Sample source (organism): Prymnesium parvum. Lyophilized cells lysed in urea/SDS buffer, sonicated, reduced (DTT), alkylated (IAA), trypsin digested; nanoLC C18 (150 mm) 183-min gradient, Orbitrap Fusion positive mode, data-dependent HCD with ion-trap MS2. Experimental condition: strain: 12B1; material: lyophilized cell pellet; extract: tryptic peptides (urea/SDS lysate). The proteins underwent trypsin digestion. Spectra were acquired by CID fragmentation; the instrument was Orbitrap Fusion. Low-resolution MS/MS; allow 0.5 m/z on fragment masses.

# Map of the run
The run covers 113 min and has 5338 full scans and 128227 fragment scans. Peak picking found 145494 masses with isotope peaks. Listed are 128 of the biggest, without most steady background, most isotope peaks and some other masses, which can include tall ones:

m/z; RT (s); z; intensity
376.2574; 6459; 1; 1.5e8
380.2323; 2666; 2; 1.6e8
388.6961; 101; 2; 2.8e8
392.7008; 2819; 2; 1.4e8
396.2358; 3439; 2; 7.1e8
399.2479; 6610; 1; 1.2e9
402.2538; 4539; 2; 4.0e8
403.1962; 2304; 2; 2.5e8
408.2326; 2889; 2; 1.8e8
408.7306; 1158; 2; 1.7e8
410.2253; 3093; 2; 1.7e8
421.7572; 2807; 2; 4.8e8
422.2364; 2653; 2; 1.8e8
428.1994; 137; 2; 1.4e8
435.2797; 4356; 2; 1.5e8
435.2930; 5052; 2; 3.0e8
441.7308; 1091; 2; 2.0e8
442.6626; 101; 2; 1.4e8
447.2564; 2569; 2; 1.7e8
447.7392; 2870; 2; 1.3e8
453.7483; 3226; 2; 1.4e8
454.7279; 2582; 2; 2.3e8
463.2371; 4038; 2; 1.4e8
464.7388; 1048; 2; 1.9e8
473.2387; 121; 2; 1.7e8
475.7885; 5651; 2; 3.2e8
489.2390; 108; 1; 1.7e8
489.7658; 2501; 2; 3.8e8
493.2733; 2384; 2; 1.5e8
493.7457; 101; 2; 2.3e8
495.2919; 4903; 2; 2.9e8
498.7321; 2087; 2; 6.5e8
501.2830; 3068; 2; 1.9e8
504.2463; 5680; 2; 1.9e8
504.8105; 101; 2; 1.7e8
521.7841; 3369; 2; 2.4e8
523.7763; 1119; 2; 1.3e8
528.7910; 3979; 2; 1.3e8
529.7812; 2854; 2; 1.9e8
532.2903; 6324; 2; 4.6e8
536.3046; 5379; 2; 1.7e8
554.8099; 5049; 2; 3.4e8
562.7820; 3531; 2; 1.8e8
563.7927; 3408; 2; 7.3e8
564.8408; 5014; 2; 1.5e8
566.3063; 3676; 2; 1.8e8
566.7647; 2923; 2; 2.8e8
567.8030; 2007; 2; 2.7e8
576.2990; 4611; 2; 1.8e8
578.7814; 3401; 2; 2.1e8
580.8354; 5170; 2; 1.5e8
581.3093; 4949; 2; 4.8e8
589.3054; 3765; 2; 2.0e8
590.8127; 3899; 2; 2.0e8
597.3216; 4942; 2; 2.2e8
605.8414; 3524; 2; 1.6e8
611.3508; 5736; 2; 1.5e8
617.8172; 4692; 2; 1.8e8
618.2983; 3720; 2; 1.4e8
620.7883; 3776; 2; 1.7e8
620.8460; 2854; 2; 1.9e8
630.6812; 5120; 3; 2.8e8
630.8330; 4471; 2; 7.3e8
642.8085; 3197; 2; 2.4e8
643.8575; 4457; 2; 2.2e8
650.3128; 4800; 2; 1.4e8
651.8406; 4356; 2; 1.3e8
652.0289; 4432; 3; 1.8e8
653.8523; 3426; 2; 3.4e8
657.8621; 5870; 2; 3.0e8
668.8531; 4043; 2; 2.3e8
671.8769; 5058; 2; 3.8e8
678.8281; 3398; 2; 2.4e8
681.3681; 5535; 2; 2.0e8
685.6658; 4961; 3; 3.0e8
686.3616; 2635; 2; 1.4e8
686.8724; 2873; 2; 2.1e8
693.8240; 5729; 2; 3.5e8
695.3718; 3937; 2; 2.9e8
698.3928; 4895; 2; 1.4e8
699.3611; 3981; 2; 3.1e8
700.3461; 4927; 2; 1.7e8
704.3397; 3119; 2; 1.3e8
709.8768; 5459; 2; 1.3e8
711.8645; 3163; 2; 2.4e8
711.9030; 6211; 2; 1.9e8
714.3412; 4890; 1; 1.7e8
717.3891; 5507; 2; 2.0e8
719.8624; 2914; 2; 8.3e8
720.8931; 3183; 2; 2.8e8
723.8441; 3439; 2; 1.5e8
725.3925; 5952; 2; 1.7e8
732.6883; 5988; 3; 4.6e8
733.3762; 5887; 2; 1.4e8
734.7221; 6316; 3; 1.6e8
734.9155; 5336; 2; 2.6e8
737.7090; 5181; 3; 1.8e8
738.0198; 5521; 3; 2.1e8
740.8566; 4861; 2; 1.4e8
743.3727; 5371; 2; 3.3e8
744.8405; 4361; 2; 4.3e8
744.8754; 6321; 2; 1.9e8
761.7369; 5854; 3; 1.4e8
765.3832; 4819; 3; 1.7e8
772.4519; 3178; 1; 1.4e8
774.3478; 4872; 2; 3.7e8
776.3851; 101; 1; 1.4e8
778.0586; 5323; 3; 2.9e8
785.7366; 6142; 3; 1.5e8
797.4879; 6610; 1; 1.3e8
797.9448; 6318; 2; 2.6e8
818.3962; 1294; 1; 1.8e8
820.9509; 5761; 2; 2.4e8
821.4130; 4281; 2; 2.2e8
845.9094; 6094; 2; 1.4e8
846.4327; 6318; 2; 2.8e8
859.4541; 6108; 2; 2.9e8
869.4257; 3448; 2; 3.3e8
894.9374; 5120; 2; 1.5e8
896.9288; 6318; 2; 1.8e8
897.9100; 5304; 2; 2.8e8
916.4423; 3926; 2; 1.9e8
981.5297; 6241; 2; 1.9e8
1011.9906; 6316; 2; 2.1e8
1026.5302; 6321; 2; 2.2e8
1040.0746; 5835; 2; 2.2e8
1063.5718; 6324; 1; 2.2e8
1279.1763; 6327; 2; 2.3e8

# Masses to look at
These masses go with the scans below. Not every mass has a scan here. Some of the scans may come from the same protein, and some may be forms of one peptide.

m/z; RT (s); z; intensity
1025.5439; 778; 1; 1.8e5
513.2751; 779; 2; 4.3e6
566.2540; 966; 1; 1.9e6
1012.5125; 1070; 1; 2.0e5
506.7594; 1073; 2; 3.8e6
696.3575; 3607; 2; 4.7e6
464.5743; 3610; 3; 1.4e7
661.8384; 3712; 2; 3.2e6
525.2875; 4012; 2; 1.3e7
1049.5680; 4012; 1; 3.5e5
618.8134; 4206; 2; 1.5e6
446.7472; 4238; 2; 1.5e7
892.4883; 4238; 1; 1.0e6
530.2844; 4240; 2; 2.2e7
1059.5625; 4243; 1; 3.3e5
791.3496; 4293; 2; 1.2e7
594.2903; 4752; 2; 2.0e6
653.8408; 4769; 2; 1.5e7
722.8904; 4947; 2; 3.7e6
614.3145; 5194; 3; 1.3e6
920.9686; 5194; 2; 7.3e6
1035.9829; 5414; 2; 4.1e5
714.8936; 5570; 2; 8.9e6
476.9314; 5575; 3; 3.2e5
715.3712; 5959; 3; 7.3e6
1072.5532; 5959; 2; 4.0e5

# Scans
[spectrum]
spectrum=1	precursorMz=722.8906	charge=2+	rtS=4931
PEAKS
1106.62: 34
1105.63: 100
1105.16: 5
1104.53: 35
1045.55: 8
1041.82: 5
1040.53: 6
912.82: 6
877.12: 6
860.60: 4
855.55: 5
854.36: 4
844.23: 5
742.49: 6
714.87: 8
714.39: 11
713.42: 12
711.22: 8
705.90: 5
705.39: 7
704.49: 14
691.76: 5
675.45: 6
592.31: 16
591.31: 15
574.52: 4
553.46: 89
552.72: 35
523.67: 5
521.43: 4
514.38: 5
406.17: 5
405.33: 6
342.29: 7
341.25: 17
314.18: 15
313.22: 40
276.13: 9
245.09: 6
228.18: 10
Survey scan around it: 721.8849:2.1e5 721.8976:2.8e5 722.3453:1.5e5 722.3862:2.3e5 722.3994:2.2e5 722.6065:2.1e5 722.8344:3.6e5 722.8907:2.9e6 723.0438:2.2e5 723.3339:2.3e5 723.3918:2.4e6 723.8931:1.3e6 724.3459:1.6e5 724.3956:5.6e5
Assignment: LGGIPM(+15.99)GVISVETR - very strong, 99%
Protein: Acetyl-CoA carboxylase (AB1Y20_014521, A0AB34IBJ9)
Assignments:
276.13	y(2)
405.33	y(3)
591.31	y(5)
704.49	y(6)
860.60	y(8)
1104.53	y(10)
552.72	y(10)(2+)
228.18	b(3)
341.25	b(4)
854.36	b(9)
1040.53	b(11)
313.22	a(4)
714.87	prec-NH3(2+)
705.39	y(6) M+1

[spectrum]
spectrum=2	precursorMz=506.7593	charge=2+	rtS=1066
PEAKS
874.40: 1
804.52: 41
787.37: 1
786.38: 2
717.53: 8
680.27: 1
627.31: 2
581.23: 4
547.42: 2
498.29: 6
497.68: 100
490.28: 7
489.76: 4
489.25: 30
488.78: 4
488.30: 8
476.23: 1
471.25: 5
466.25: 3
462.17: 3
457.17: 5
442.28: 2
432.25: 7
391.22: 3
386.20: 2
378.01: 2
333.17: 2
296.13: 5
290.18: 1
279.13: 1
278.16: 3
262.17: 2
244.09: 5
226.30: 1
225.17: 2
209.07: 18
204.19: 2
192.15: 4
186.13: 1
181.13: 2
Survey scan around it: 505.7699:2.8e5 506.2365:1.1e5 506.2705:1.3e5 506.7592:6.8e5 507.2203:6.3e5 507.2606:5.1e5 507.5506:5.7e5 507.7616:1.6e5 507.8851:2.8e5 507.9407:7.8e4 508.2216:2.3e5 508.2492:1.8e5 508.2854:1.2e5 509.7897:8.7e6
Assignment: AHSGLDVASR - very strong, 99%
Protein: Acetyl-CoA carboxylase (AB1Y20_014521, A0AB34IBJ9)
Assignments:
262.17	y(2)
333.17	y(3)
432.25	y(4)
547.42	y(5)
717.53	y(7)
804.52	y(8)
471.25	y(9)(2+)
209.07	b(2)
296.13	b(3)
466.25	b(5)
581.23	b(6)
244.09	y(2)-H2O
786.38	y(8)-H2O
278.16	b(3)-H2O
181.13	a(2)
497.68	prec-H2O(2+)

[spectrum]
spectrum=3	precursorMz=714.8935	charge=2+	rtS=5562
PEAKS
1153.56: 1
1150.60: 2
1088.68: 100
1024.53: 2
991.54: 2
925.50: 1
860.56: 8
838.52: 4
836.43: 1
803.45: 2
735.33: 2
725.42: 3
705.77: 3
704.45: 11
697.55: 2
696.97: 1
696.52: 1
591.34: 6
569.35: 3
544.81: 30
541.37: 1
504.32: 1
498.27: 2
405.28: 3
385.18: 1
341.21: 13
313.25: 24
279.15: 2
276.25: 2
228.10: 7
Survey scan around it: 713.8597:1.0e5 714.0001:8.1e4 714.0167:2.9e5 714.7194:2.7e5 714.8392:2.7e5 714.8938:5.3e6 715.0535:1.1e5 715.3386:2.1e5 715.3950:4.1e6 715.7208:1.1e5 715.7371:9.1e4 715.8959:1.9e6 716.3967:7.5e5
Compared with scan 1, this peptide measures about 15.99 Da lighter. Recurring here: scan 1's b(3), b(4), y(2), y(3), y(5), y(6) and y(8). Moved by the same mass, divided by the ion's charge: that scan's b(9) to 838.52, y(10) to 1088.68, y(10)(2+) to 544.81.
Assignment: LGGIPMGVISVETR - very strong, 99%
Protein: Acetyl-CoA carboxylase (AB1Y20_014521, A0AB34IBJ9)
Assignments:
276.25	y(2)
405.28	y(3)
504.32	y(4)
591.34	y(5)
704.45	y(6)
803.45	y(7)
860.56	y(8)
1088.68	y(10)
544.81	y(10)(2+)
228.10	b(3)
341.21	b(4)
569.35	b(6)
725.42	b(8)
838.52	b(9)
925.50	b(10)
313.25	a(4)
697.55	a(8)

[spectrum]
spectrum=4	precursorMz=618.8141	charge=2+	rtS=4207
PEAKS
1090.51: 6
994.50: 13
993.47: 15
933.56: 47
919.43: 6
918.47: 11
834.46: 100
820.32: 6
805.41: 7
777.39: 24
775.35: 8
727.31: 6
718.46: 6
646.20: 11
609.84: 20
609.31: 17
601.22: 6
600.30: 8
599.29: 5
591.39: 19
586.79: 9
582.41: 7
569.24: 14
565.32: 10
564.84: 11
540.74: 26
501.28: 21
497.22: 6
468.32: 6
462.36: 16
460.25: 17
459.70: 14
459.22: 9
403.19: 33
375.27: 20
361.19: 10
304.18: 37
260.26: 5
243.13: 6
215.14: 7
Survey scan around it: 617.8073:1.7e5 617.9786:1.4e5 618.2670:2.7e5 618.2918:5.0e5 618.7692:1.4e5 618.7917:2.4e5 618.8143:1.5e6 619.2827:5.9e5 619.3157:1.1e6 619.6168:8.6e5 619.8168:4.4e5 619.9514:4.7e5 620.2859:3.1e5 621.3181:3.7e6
Assignment: VGM(+15.99)VGWETTLK - very strong, 99%
Protein: Acetyl-CoA carboxylase (AB1Y20_014521, A0AB34IBJ9)
Assignments:
260.26	y(2)
361.19	y(3)
462.36	y(4)
591.39	y(5)
777.39	y(6)
834.46	y(7)
933.56	y(8)
540.74	y(9)(2+)
569.24	y(10)(2+)
304.18	b(3)
403.19	b(4)
460.25	b(5)
646.20	b(6)
775.35	b(7)
1090.51	b(10)
243.13	y(2)-NH3
375.27	a(4)
609.84	prec-H2O(2+)

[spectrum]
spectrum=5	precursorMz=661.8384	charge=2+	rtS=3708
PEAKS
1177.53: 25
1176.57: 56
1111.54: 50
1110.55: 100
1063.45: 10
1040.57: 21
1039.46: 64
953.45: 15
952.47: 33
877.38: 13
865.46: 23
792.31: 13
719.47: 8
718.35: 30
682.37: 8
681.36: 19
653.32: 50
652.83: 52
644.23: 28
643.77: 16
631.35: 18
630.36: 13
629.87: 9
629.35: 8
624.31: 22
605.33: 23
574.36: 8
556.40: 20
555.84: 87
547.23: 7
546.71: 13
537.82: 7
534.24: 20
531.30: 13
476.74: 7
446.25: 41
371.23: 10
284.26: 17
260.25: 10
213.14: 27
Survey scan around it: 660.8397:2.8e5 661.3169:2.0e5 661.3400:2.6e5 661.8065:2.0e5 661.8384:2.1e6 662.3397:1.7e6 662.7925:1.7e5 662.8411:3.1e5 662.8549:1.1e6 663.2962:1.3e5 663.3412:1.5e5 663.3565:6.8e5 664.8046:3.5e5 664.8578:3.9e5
Assignment: LVASSM(+15.99)SGQWLK - very strong, 99%
Protein: Acetyl-CoA carboxylase (AB1Y20_014521, A0AB34IBJ9)
Assignments:
260.25	y(2)
446.25	y(3)
574.36	y(4)
631.35	y(5)
718.35	y(6)
865.46	y(7)
952.47	y(8)
476.74	y(8)(2+)
1039.46	y(9)
1110.55	y(10)
555.84	y(10)(2+)
213.14	b(2)
284.26	b(3)
371.23	b(4)
605.33	b(6)
877.38	b(9)
1063.45	b(10)
1176.57	b(11)
546.71	y(10)-H2O(2+)
652.83	prec-H2O(2+)
719.47	y(6) M+1
953.45	y(8) M+1
1040.57	y(9) M+1
1111.54	y(10) M+1
1177.53	b(11) M+1

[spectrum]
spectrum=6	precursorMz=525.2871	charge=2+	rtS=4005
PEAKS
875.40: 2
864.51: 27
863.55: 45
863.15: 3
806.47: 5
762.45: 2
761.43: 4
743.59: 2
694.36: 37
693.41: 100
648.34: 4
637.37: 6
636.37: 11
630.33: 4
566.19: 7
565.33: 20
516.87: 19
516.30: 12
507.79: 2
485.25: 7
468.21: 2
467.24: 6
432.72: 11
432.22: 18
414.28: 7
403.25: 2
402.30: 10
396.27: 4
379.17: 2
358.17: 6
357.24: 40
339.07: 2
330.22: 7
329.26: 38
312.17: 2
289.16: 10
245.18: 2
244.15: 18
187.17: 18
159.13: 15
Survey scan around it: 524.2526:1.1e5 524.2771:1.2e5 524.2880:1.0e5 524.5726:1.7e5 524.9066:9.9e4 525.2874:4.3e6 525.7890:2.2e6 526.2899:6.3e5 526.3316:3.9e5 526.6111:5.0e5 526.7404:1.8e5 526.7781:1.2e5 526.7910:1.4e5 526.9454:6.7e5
Assignment: SVGIGAYINR - very strong, 99%
Protein: Acetyl-CoA carboxylase (AB1Y20_014521, A0AB34IBJ9)
Assignments:
289.16	y(2)
402.30	y(3)
565.33	y(4)
636.37	y(5)
693.41	y(6)
806.47	y(7)
863.55	y(8)
432.22	y(8)(2+)
187.17	b(2)
244.15	b(3)
357.24	b(4)
414.28	b(5)
485.25	b(6)
648.34	b(7)
761.43	b(8)
875.40	b(9)
396.27	b(5)-H2O
467.24	b(6)-H2O
630.33	b(7)-H2O
159.13	a(2)
329.26	a(4)
516.30	prec-H2O(2+)
358.17	b(4) M+1
403.25	y(3) M+1
468.21	b(6)-H2O M+1
566.19	y(4) M+1
694.36	y(6) M+1
864.51	y(8) M+1

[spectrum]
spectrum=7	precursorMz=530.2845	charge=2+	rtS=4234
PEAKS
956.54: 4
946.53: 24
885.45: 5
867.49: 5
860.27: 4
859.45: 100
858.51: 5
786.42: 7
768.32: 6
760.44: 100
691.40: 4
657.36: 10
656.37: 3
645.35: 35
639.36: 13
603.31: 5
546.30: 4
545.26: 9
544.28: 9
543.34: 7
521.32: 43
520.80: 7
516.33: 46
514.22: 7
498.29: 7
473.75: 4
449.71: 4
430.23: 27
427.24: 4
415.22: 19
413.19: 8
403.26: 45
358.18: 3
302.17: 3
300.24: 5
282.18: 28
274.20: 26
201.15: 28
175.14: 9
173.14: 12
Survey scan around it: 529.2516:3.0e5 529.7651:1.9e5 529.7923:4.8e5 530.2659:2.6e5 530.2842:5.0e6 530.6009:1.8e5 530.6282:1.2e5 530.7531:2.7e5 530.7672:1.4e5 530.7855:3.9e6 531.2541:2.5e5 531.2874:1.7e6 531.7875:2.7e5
Assignment: LSVDEIEVR - very strong, 99%
Protein: Acetyl-CoA carboxylase (AB1Y20_014521, A0AB34IBJ9)
Assignments:
175.14	y(1)
274.20	y(2)
403.26	y(3)
516.33	y(4)
645.35	y(5)
760.44	y(6)
859.45	y(7)
430.23	y(7)(2+)
946.53	y(8)
473.75	y(8)(2+)
201.15	b(2)
300.24	b(3)
415.22	b(4)
544.28	b(5)
657.36	b(6)
786.42	b(7)
885.45	b(8)
498.29	y(4)-H2O
282.18	b(3)-H2O
639.36	b(6)-H2O
768.32	b(7)-H2O
867.49	b(8)-H2O
173.14	a(2)
521.32	prec-H2O(2+)
860.27	y(7) M+1

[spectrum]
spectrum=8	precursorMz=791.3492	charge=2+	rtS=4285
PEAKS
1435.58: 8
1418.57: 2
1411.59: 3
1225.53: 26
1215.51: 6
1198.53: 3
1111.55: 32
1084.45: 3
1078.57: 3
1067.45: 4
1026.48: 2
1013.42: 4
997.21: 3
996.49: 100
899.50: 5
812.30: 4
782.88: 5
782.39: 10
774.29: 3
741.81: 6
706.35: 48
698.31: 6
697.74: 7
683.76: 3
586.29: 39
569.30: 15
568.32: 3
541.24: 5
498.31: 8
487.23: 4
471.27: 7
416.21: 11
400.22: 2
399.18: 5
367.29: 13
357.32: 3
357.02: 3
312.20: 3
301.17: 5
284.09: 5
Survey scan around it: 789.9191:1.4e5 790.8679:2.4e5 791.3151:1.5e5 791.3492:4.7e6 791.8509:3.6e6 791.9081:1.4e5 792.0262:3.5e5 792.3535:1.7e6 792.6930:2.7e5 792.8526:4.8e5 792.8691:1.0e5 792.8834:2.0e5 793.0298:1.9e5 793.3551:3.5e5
Assignment: VAWNDPSNEAMGYK - very strong, 99%
Protein: Acetyl-CoA carboxylase (AB1Y20_014521, A0AB34IBJ9)
Assignments:
367.29	y(3)
498.31	y(4)
698.31	y(6)
812.30	y(7)
899.50	y(8)
996.49	y(9)
1111.55	y(10)
1225.53	y(11)
1411.59	y(12)
706.35	y(12)(2+)
741.81	y(13)(2+)
357.32	b(3)
471.27	b(4)
586.29	b(5)
1013.42	b(9)
1084.45	b(10)
1215.51	b(11)
1435.58	b(13)
568.32	b(5)-H2O
1067.45	b(10)-NH3
1198.53	b(11)-NH3
1418.57	b(13)-NH3
569.30	y(5) or b(5)-NH3
782.39	prec-H2O(2+)

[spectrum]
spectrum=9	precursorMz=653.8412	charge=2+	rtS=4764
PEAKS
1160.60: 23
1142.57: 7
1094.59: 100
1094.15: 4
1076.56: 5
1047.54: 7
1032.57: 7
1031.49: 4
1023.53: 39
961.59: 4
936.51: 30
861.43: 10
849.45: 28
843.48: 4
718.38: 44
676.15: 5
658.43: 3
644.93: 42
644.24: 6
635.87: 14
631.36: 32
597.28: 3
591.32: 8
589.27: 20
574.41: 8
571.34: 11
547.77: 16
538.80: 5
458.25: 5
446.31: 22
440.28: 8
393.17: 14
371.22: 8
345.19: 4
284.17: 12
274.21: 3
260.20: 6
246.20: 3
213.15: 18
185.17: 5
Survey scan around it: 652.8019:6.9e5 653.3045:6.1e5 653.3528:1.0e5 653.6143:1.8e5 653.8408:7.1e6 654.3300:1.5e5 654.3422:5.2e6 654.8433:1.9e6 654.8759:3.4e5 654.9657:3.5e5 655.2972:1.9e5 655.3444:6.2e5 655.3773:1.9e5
Against scan 5, this peptide measures about 15.99 Da lighter. Recurring here: that scan's b(2), b(3), b(4), y(2), y(3), y(4), y(5) and y(6). Shifted by that mass: that scan's b(6) to 589.27, b(9) to 861.43, b(10) to 1047.54, b(11) to 1160.60, y(7) to 849.45.
Assignment: LVASSMSGQWLK - very strong, 99%
Protein: Acetyl-CoA carboxylase (AB1Y20_014521, A0AB34IBJ9)
Assignments:
260.20	y(2)
446.31	y(3)
574.41	y(4)
631.36	y(5)
718.38	y(6)
849.45	y(7)
936.51	y(8)
1023.53	y(9)
1094.59	y(10)
547.77	y(10)(2+)
597.28	y(11)(2+)
213.15	b(2)
284.17	b(3)
371.22	b(4)
458.25	b(5)
589.27	b(6)
861.43	b(9)
1047.54	b(10)
1160.60	b(11)
1076.56	y(10)-H2O
538.80	y(10)-H2O(2+)
440.28	b(5)-H2O
571.34	b(6)-H2O
658.43	b(7)-H2O
843.48	b(9)-H2O
1142.57	b(11)-H2O
185.17	a(2)
644.93	prec-H2O(2+)

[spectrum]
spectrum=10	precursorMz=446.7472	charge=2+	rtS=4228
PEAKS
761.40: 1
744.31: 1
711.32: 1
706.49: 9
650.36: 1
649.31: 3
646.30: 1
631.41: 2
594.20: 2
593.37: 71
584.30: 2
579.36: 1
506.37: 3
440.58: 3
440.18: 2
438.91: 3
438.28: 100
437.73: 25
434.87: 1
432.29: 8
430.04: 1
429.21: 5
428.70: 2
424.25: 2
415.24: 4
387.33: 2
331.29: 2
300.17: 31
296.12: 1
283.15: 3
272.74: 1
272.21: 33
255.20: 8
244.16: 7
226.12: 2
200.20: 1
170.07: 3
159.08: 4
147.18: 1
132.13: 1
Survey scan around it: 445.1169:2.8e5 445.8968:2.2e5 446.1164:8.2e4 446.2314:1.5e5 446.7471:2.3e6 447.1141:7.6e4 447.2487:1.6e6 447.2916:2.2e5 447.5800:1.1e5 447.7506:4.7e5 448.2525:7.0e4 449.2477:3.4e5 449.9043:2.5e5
Assignment: WLSYVPK - very strong, 99%
Protein: Acetyl-CoA carboxylase (AB1Y20_014521, A0AB34IBJ9)
Assignments:
147.18	y(1)
244.16	y(2)
506.37	y(4)
593.37	y(5)
706.49	y(6)
300.17	b(2)
387.33	b(3)
649.31	b(5)
283.15	b(2)-NH3
631.41	b(5)-H2O
272.21	a(2)
437.73	prec-H2O(2+)
594.20	y(5) M+1
650.36	b(5) M+1

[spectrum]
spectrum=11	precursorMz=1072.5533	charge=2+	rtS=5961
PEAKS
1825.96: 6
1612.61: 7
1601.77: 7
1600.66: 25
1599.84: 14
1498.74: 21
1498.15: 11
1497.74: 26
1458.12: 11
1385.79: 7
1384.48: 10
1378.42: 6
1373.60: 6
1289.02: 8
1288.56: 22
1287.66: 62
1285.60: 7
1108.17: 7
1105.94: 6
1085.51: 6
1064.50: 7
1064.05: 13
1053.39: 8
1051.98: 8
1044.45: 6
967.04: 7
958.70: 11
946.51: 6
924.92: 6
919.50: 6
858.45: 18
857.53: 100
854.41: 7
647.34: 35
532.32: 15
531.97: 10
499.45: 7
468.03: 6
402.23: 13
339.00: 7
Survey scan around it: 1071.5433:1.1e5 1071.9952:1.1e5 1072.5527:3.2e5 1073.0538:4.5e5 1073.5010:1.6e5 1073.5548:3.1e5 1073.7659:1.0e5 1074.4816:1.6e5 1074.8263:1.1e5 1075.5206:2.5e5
Assignment: FRLDDIVGQQDGIGVENLR - strong, 90%
Protein: Acetyl-CoA carboxylase (AB1Y20_014521, A0AB34IBJ9)
Assignments:
402.23	y(3)
857.53	y(8)
1285.60	y(12)
1384.48	y(13)
1612.61	y(15)
532.32	b(4)
647.34	b(5)
1044.45	b(9)
1287.66	b(11)
1497.74	y(14) or b(14)-NH3
858.45	y(8) M+1
1288.56	b(11) M+1

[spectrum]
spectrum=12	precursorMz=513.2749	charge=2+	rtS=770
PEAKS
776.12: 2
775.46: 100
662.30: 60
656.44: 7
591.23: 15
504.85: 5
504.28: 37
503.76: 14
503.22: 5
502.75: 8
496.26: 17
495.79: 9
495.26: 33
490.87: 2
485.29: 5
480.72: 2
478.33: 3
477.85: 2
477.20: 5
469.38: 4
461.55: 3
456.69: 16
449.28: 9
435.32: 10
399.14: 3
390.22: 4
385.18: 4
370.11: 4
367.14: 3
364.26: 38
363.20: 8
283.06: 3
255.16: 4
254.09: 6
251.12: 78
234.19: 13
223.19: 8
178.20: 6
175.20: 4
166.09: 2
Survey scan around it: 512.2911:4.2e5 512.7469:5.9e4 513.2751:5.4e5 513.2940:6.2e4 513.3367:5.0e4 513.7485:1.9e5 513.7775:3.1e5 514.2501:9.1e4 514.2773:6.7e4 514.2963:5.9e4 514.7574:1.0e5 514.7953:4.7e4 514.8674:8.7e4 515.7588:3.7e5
Assignment: LHIASNSGAR - very strong, 99%
Protein: Acetyl-CoA carboxylase (AB1Y20_014521, A0AB34IBJ9)
Assignments:
175.20	y(1)
390.22	y(4)
591.23	y(6)
662.30	y(7)
775.46	y(8)
456.69	y(9)(2+)
251.12	b(2)
364.26	b(3)
435.32	b(4)
223.19	a(2)

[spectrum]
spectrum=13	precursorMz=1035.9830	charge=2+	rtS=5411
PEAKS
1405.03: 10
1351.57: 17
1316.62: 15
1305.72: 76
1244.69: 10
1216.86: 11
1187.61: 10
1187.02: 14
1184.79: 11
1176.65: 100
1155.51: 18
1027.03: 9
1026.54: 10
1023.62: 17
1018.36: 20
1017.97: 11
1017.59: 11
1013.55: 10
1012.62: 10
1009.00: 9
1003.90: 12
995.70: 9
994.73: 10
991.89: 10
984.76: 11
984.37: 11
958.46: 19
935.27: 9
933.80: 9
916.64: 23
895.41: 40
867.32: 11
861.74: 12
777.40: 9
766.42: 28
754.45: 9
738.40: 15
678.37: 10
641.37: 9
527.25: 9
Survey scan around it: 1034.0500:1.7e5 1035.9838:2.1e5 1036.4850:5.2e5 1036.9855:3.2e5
Assignment: DDIC(+57.02)YVEPYPVSSTLANK - strong, 90%
Protein: Acetyl-CoA carboxylase (AB1Y20_014521, A0AB34IBJ9)
Assignments:
916.64	y(9)
1176.65	y(11)
1305.72	y(12)
766.42	b(6)
895.41	b(7)
1155.51	b(9)
1351.57	b(11)
738.40	a(6)
867.32	a(7)
1027.03	prec-H2O(2+)

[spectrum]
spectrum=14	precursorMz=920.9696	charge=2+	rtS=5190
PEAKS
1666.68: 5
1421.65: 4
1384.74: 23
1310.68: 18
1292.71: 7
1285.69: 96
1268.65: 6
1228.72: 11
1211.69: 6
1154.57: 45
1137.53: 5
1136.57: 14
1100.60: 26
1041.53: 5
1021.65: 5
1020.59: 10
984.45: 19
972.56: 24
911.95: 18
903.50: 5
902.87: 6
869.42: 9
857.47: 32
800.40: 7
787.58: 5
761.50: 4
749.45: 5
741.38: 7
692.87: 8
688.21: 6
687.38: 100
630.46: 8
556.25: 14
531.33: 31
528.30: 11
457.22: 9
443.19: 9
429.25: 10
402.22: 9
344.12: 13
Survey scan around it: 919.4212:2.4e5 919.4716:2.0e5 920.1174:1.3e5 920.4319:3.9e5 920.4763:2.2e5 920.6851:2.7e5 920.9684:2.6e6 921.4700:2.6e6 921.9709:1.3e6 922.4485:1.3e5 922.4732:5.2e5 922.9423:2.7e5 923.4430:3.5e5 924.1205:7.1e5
Compared with scan 11, this peptide measures about 303.17 Da lighter. Recurring here: that scan's y(3), y(8), y(12) and y(13). Shifted by that mass: scan 11's b(5) to 344.12 (b(3) here), b(9) to 741.38 (b(7) here), b(11) to 984.45 (b(9) here).
Assignment: LDDIVGQQDGIGVENLR - very strong, 99%
Protein: Acetyl-CoA carboxylase (AB1Y20_014521, A0AB34IBJ9)
Assignments:
402.22	y(3)
531.33	y(4)
630.46	y(5)
687.38	y(6)
800.40	y(7)
857.47	y(8)
972.56	y(9)
1100.60	y(10)
1228.72	y(11)
1285.69	y(12)
1384.74	y(13)
692.87	y(13)(2+)
749.45	y(14)(2+)
344.12	b(3)
457.22	b(4)
556.25	b(5)
741.38	b(7)
869.42	b(8)
984.45	b(9)
1041.53	b(10)
1154.57	b(11)
1310.68	b(13)
1666.68	b(16)
1268.65	y(12)-NH3
1136.57	b(11)-H2O
1292.71	b(13)-H2O
1421.65	b(14)-H2O
528.30	a(5)
429.25	a(4) or y(8)(2+)
911.95	prec-H2O(2+)
688.21	y(6) M+1

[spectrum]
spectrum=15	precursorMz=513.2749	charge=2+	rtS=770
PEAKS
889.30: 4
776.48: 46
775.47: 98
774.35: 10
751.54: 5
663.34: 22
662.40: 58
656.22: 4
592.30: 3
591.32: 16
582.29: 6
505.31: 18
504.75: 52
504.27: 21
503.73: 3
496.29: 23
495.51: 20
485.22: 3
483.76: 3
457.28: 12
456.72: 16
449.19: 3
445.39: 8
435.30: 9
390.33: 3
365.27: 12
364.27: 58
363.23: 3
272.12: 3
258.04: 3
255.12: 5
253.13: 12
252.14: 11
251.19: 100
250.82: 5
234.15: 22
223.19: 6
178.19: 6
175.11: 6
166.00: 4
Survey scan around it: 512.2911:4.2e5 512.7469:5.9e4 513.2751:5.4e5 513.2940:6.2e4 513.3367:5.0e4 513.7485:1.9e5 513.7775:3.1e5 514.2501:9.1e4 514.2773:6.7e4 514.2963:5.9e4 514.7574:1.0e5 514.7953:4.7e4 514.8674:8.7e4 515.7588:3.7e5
The same precursor as scan 12 and at about the same time. Recurring here: that scan's b(3), b(4), y(1), y(4), y(6), y(7), y(8) and y(9)(2+).
Assignment: LHIASNSGAR - very strong, 99%
Protein: Acetyl-CoA carboxylase (AB1Y20_014521, A0AB34IBJ9)
Assignments:
175.11	y(1)
390.33	y(4)
591.32	y(6)
662.40	y(7)
775.47	y(8)
456.72	y(9)(2+)
251.19	b(2)
364.27	b(3)
435.30	b(4)
234.15	b(2)-NH3
223.19	a(2)
504.75	prec-H2O(2+)
365.27	b(3) M+1
592.30	y(6) M+1
663.34	y(7) M+1
776.48	y(8) M+1

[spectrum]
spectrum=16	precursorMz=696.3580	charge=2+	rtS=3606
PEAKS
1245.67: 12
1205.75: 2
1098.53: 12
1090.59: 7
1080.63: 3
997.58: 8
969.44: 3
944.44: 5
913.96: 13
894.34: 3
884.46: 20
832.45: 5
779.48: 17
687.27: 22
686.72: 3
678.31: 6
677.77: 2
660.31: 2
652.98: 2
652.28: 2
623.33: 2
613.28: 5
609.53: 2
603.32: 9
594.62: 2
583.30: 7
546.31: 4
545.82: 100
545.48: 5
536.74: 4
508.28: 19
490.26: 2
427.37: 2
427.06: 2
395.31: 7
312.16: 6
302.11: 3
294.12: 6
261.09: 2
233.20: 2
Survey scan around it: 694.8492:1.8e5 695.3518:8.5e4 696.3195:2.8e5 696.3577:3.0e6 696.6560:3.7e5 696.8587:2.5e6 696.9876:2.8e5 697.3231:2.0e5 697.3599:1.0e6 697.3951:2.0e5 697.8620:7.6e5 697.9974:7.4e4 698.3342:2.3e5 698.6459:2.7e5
Assignment: SVDPVDRDITFK - very strong, 99%
Protein: Acetyl-CoA carboxylase (AB1Y20_014521, A0AB34IBJ9)
Assignments:
294.12	y(2)
395.31	y(3)
508.28	y(4)
623.33	y(5)
779.48	y(6)
894.34	y(7)
1090.59	y(9)
545.82	y(9)(2+)
1205.75	y(10)
603.32	y(10)(2+)
302.11	b(3)
613.28	b(6)
884.46	b(8)
997.58	b(9)
1098.53	b(10)
1245.67	b(11)
490.26	y(4)-H2O
1080.63	b(10)-H2O
969.44	a(9)
687.27	prec-H2O(2+)

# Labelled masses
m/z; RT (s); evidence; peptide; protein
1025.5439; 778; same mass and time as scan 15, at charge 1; LHIASNSGAR; Acetyl-CoA carboxylase (A0AB34IBJ9)
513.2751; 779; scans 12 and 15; LHIASNSGAR; Acetyl-CoA carboxylase (A0AB34IBJ9)
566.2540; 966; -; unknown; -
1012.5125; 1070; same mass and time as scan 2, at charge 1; AHSGLDVASR; Acetyl-CoA carboxylase (A0AB34IBJ9)
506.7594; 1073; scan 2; AHSGLDVASR; Acetyl-CoA carboxylase (A0AB34IBJ9)
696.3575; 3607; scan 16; SVDPVDRDITFK; Acetyl-CoA carboxylase (A0AB34IBJ9)
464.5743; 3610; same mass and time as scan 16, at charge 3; SVDPVDRDITFK; Acetyl-CoA carboxylase (A0AB34IBJ9)
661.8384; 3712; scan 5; LVASSM(+15.99)SGQWLK; Acetyl-CoA carboxylase (A0AB34IBJ9)
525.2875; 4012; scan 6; SVGIGAYINR; Acetyl-CoA carboxylase (A0AB34IBJ9)
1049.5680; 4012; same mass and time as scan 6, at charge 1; SVGIGAYINR; Acetyl-CoA carboxylase (A0AB34IBJ9)
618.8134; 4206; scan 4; VGM(+15.99)VGWETTLK; Acetyl-CoA carboxylase (A0AB34IBJ9)
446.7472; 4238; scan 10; WLSYVPK; Acetyl-CoA carboxylase (A0AB34IBJ9)
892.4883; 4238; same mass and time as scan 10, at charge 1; WLSYVPK; Acetyl-CoA carboxylase (A0AB34IBJ9)
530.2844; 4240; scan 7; LSVDEIEVR; Acetyl-CoA carboxylase (A0AB34IBJ9)
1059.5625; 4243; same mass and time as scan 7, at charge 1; LSVDEIEVR; Acetyl-CoA carboxylase (A0AB34IBJ9)
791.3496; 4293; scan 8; VAWNDPSNEAMGYK; Acetyl-CoA carboxylase (A0AB34IBJ9)
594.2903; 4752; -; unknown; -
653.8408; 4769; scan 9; LVASSMSGQWLK; Acetyl-CoA carboxylase (A0AB34IBJ9)
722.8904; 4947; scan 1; LGGIPM(+15.99)GVISVETR; Acetyl-CoA carboxylase (A0AB34IBJ9)
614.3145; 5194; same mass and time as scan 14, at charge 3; LDDIVGQQDGIGVENLR; Acetyl-CoA carboxylase (A0AB34IBJ9)
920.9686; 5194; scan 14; LDDIVGQQDGIGVENLR; Acetyl-CoA carboxylase (A0AB34IBJ9)
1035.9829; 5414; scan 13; DDIC(+57.02)YVEPYPVSSTLANK; Acetyl-CoA carboxylase (A0AB34IBJ9)
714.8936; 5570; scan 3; LGGIPMGVISVETR; Acetyl-CoA carboxylase (A0AB34IBJ9)
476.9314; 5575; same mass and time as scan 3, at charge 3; LGGIPMGVISVETR; Acetyl-CoA carboxylase (A0AB34IBJ9)
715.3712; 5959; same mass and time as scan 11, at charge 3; FRLDDIVGQQDGIGVENLR; Acetyl-CoA carboxylase (A0AB34IBJ9)
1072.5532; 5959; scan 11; FRLDDIVGQQDGIGVENLR; Acetyl-CoA carboxylase (A0AB34IBJ9)

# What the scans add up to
- Scans 1, 2, 3, 4, 5, 6, 7, 8, 9, 10, 11, 12, 13, 14, 15 and 16: 13 peptides of Acetyl-CoA carboxylase (AB1Y20_014521, A0AB34IBJ9). These scans cover residues 1388-1406, 1411-1422, 1446-1463, 1532-1542, 1589-1598, 1611-1624, 1654-1672, 1698-1707, 1772-1778, 1789-1800 and 1850-1863 of its 2184 residues.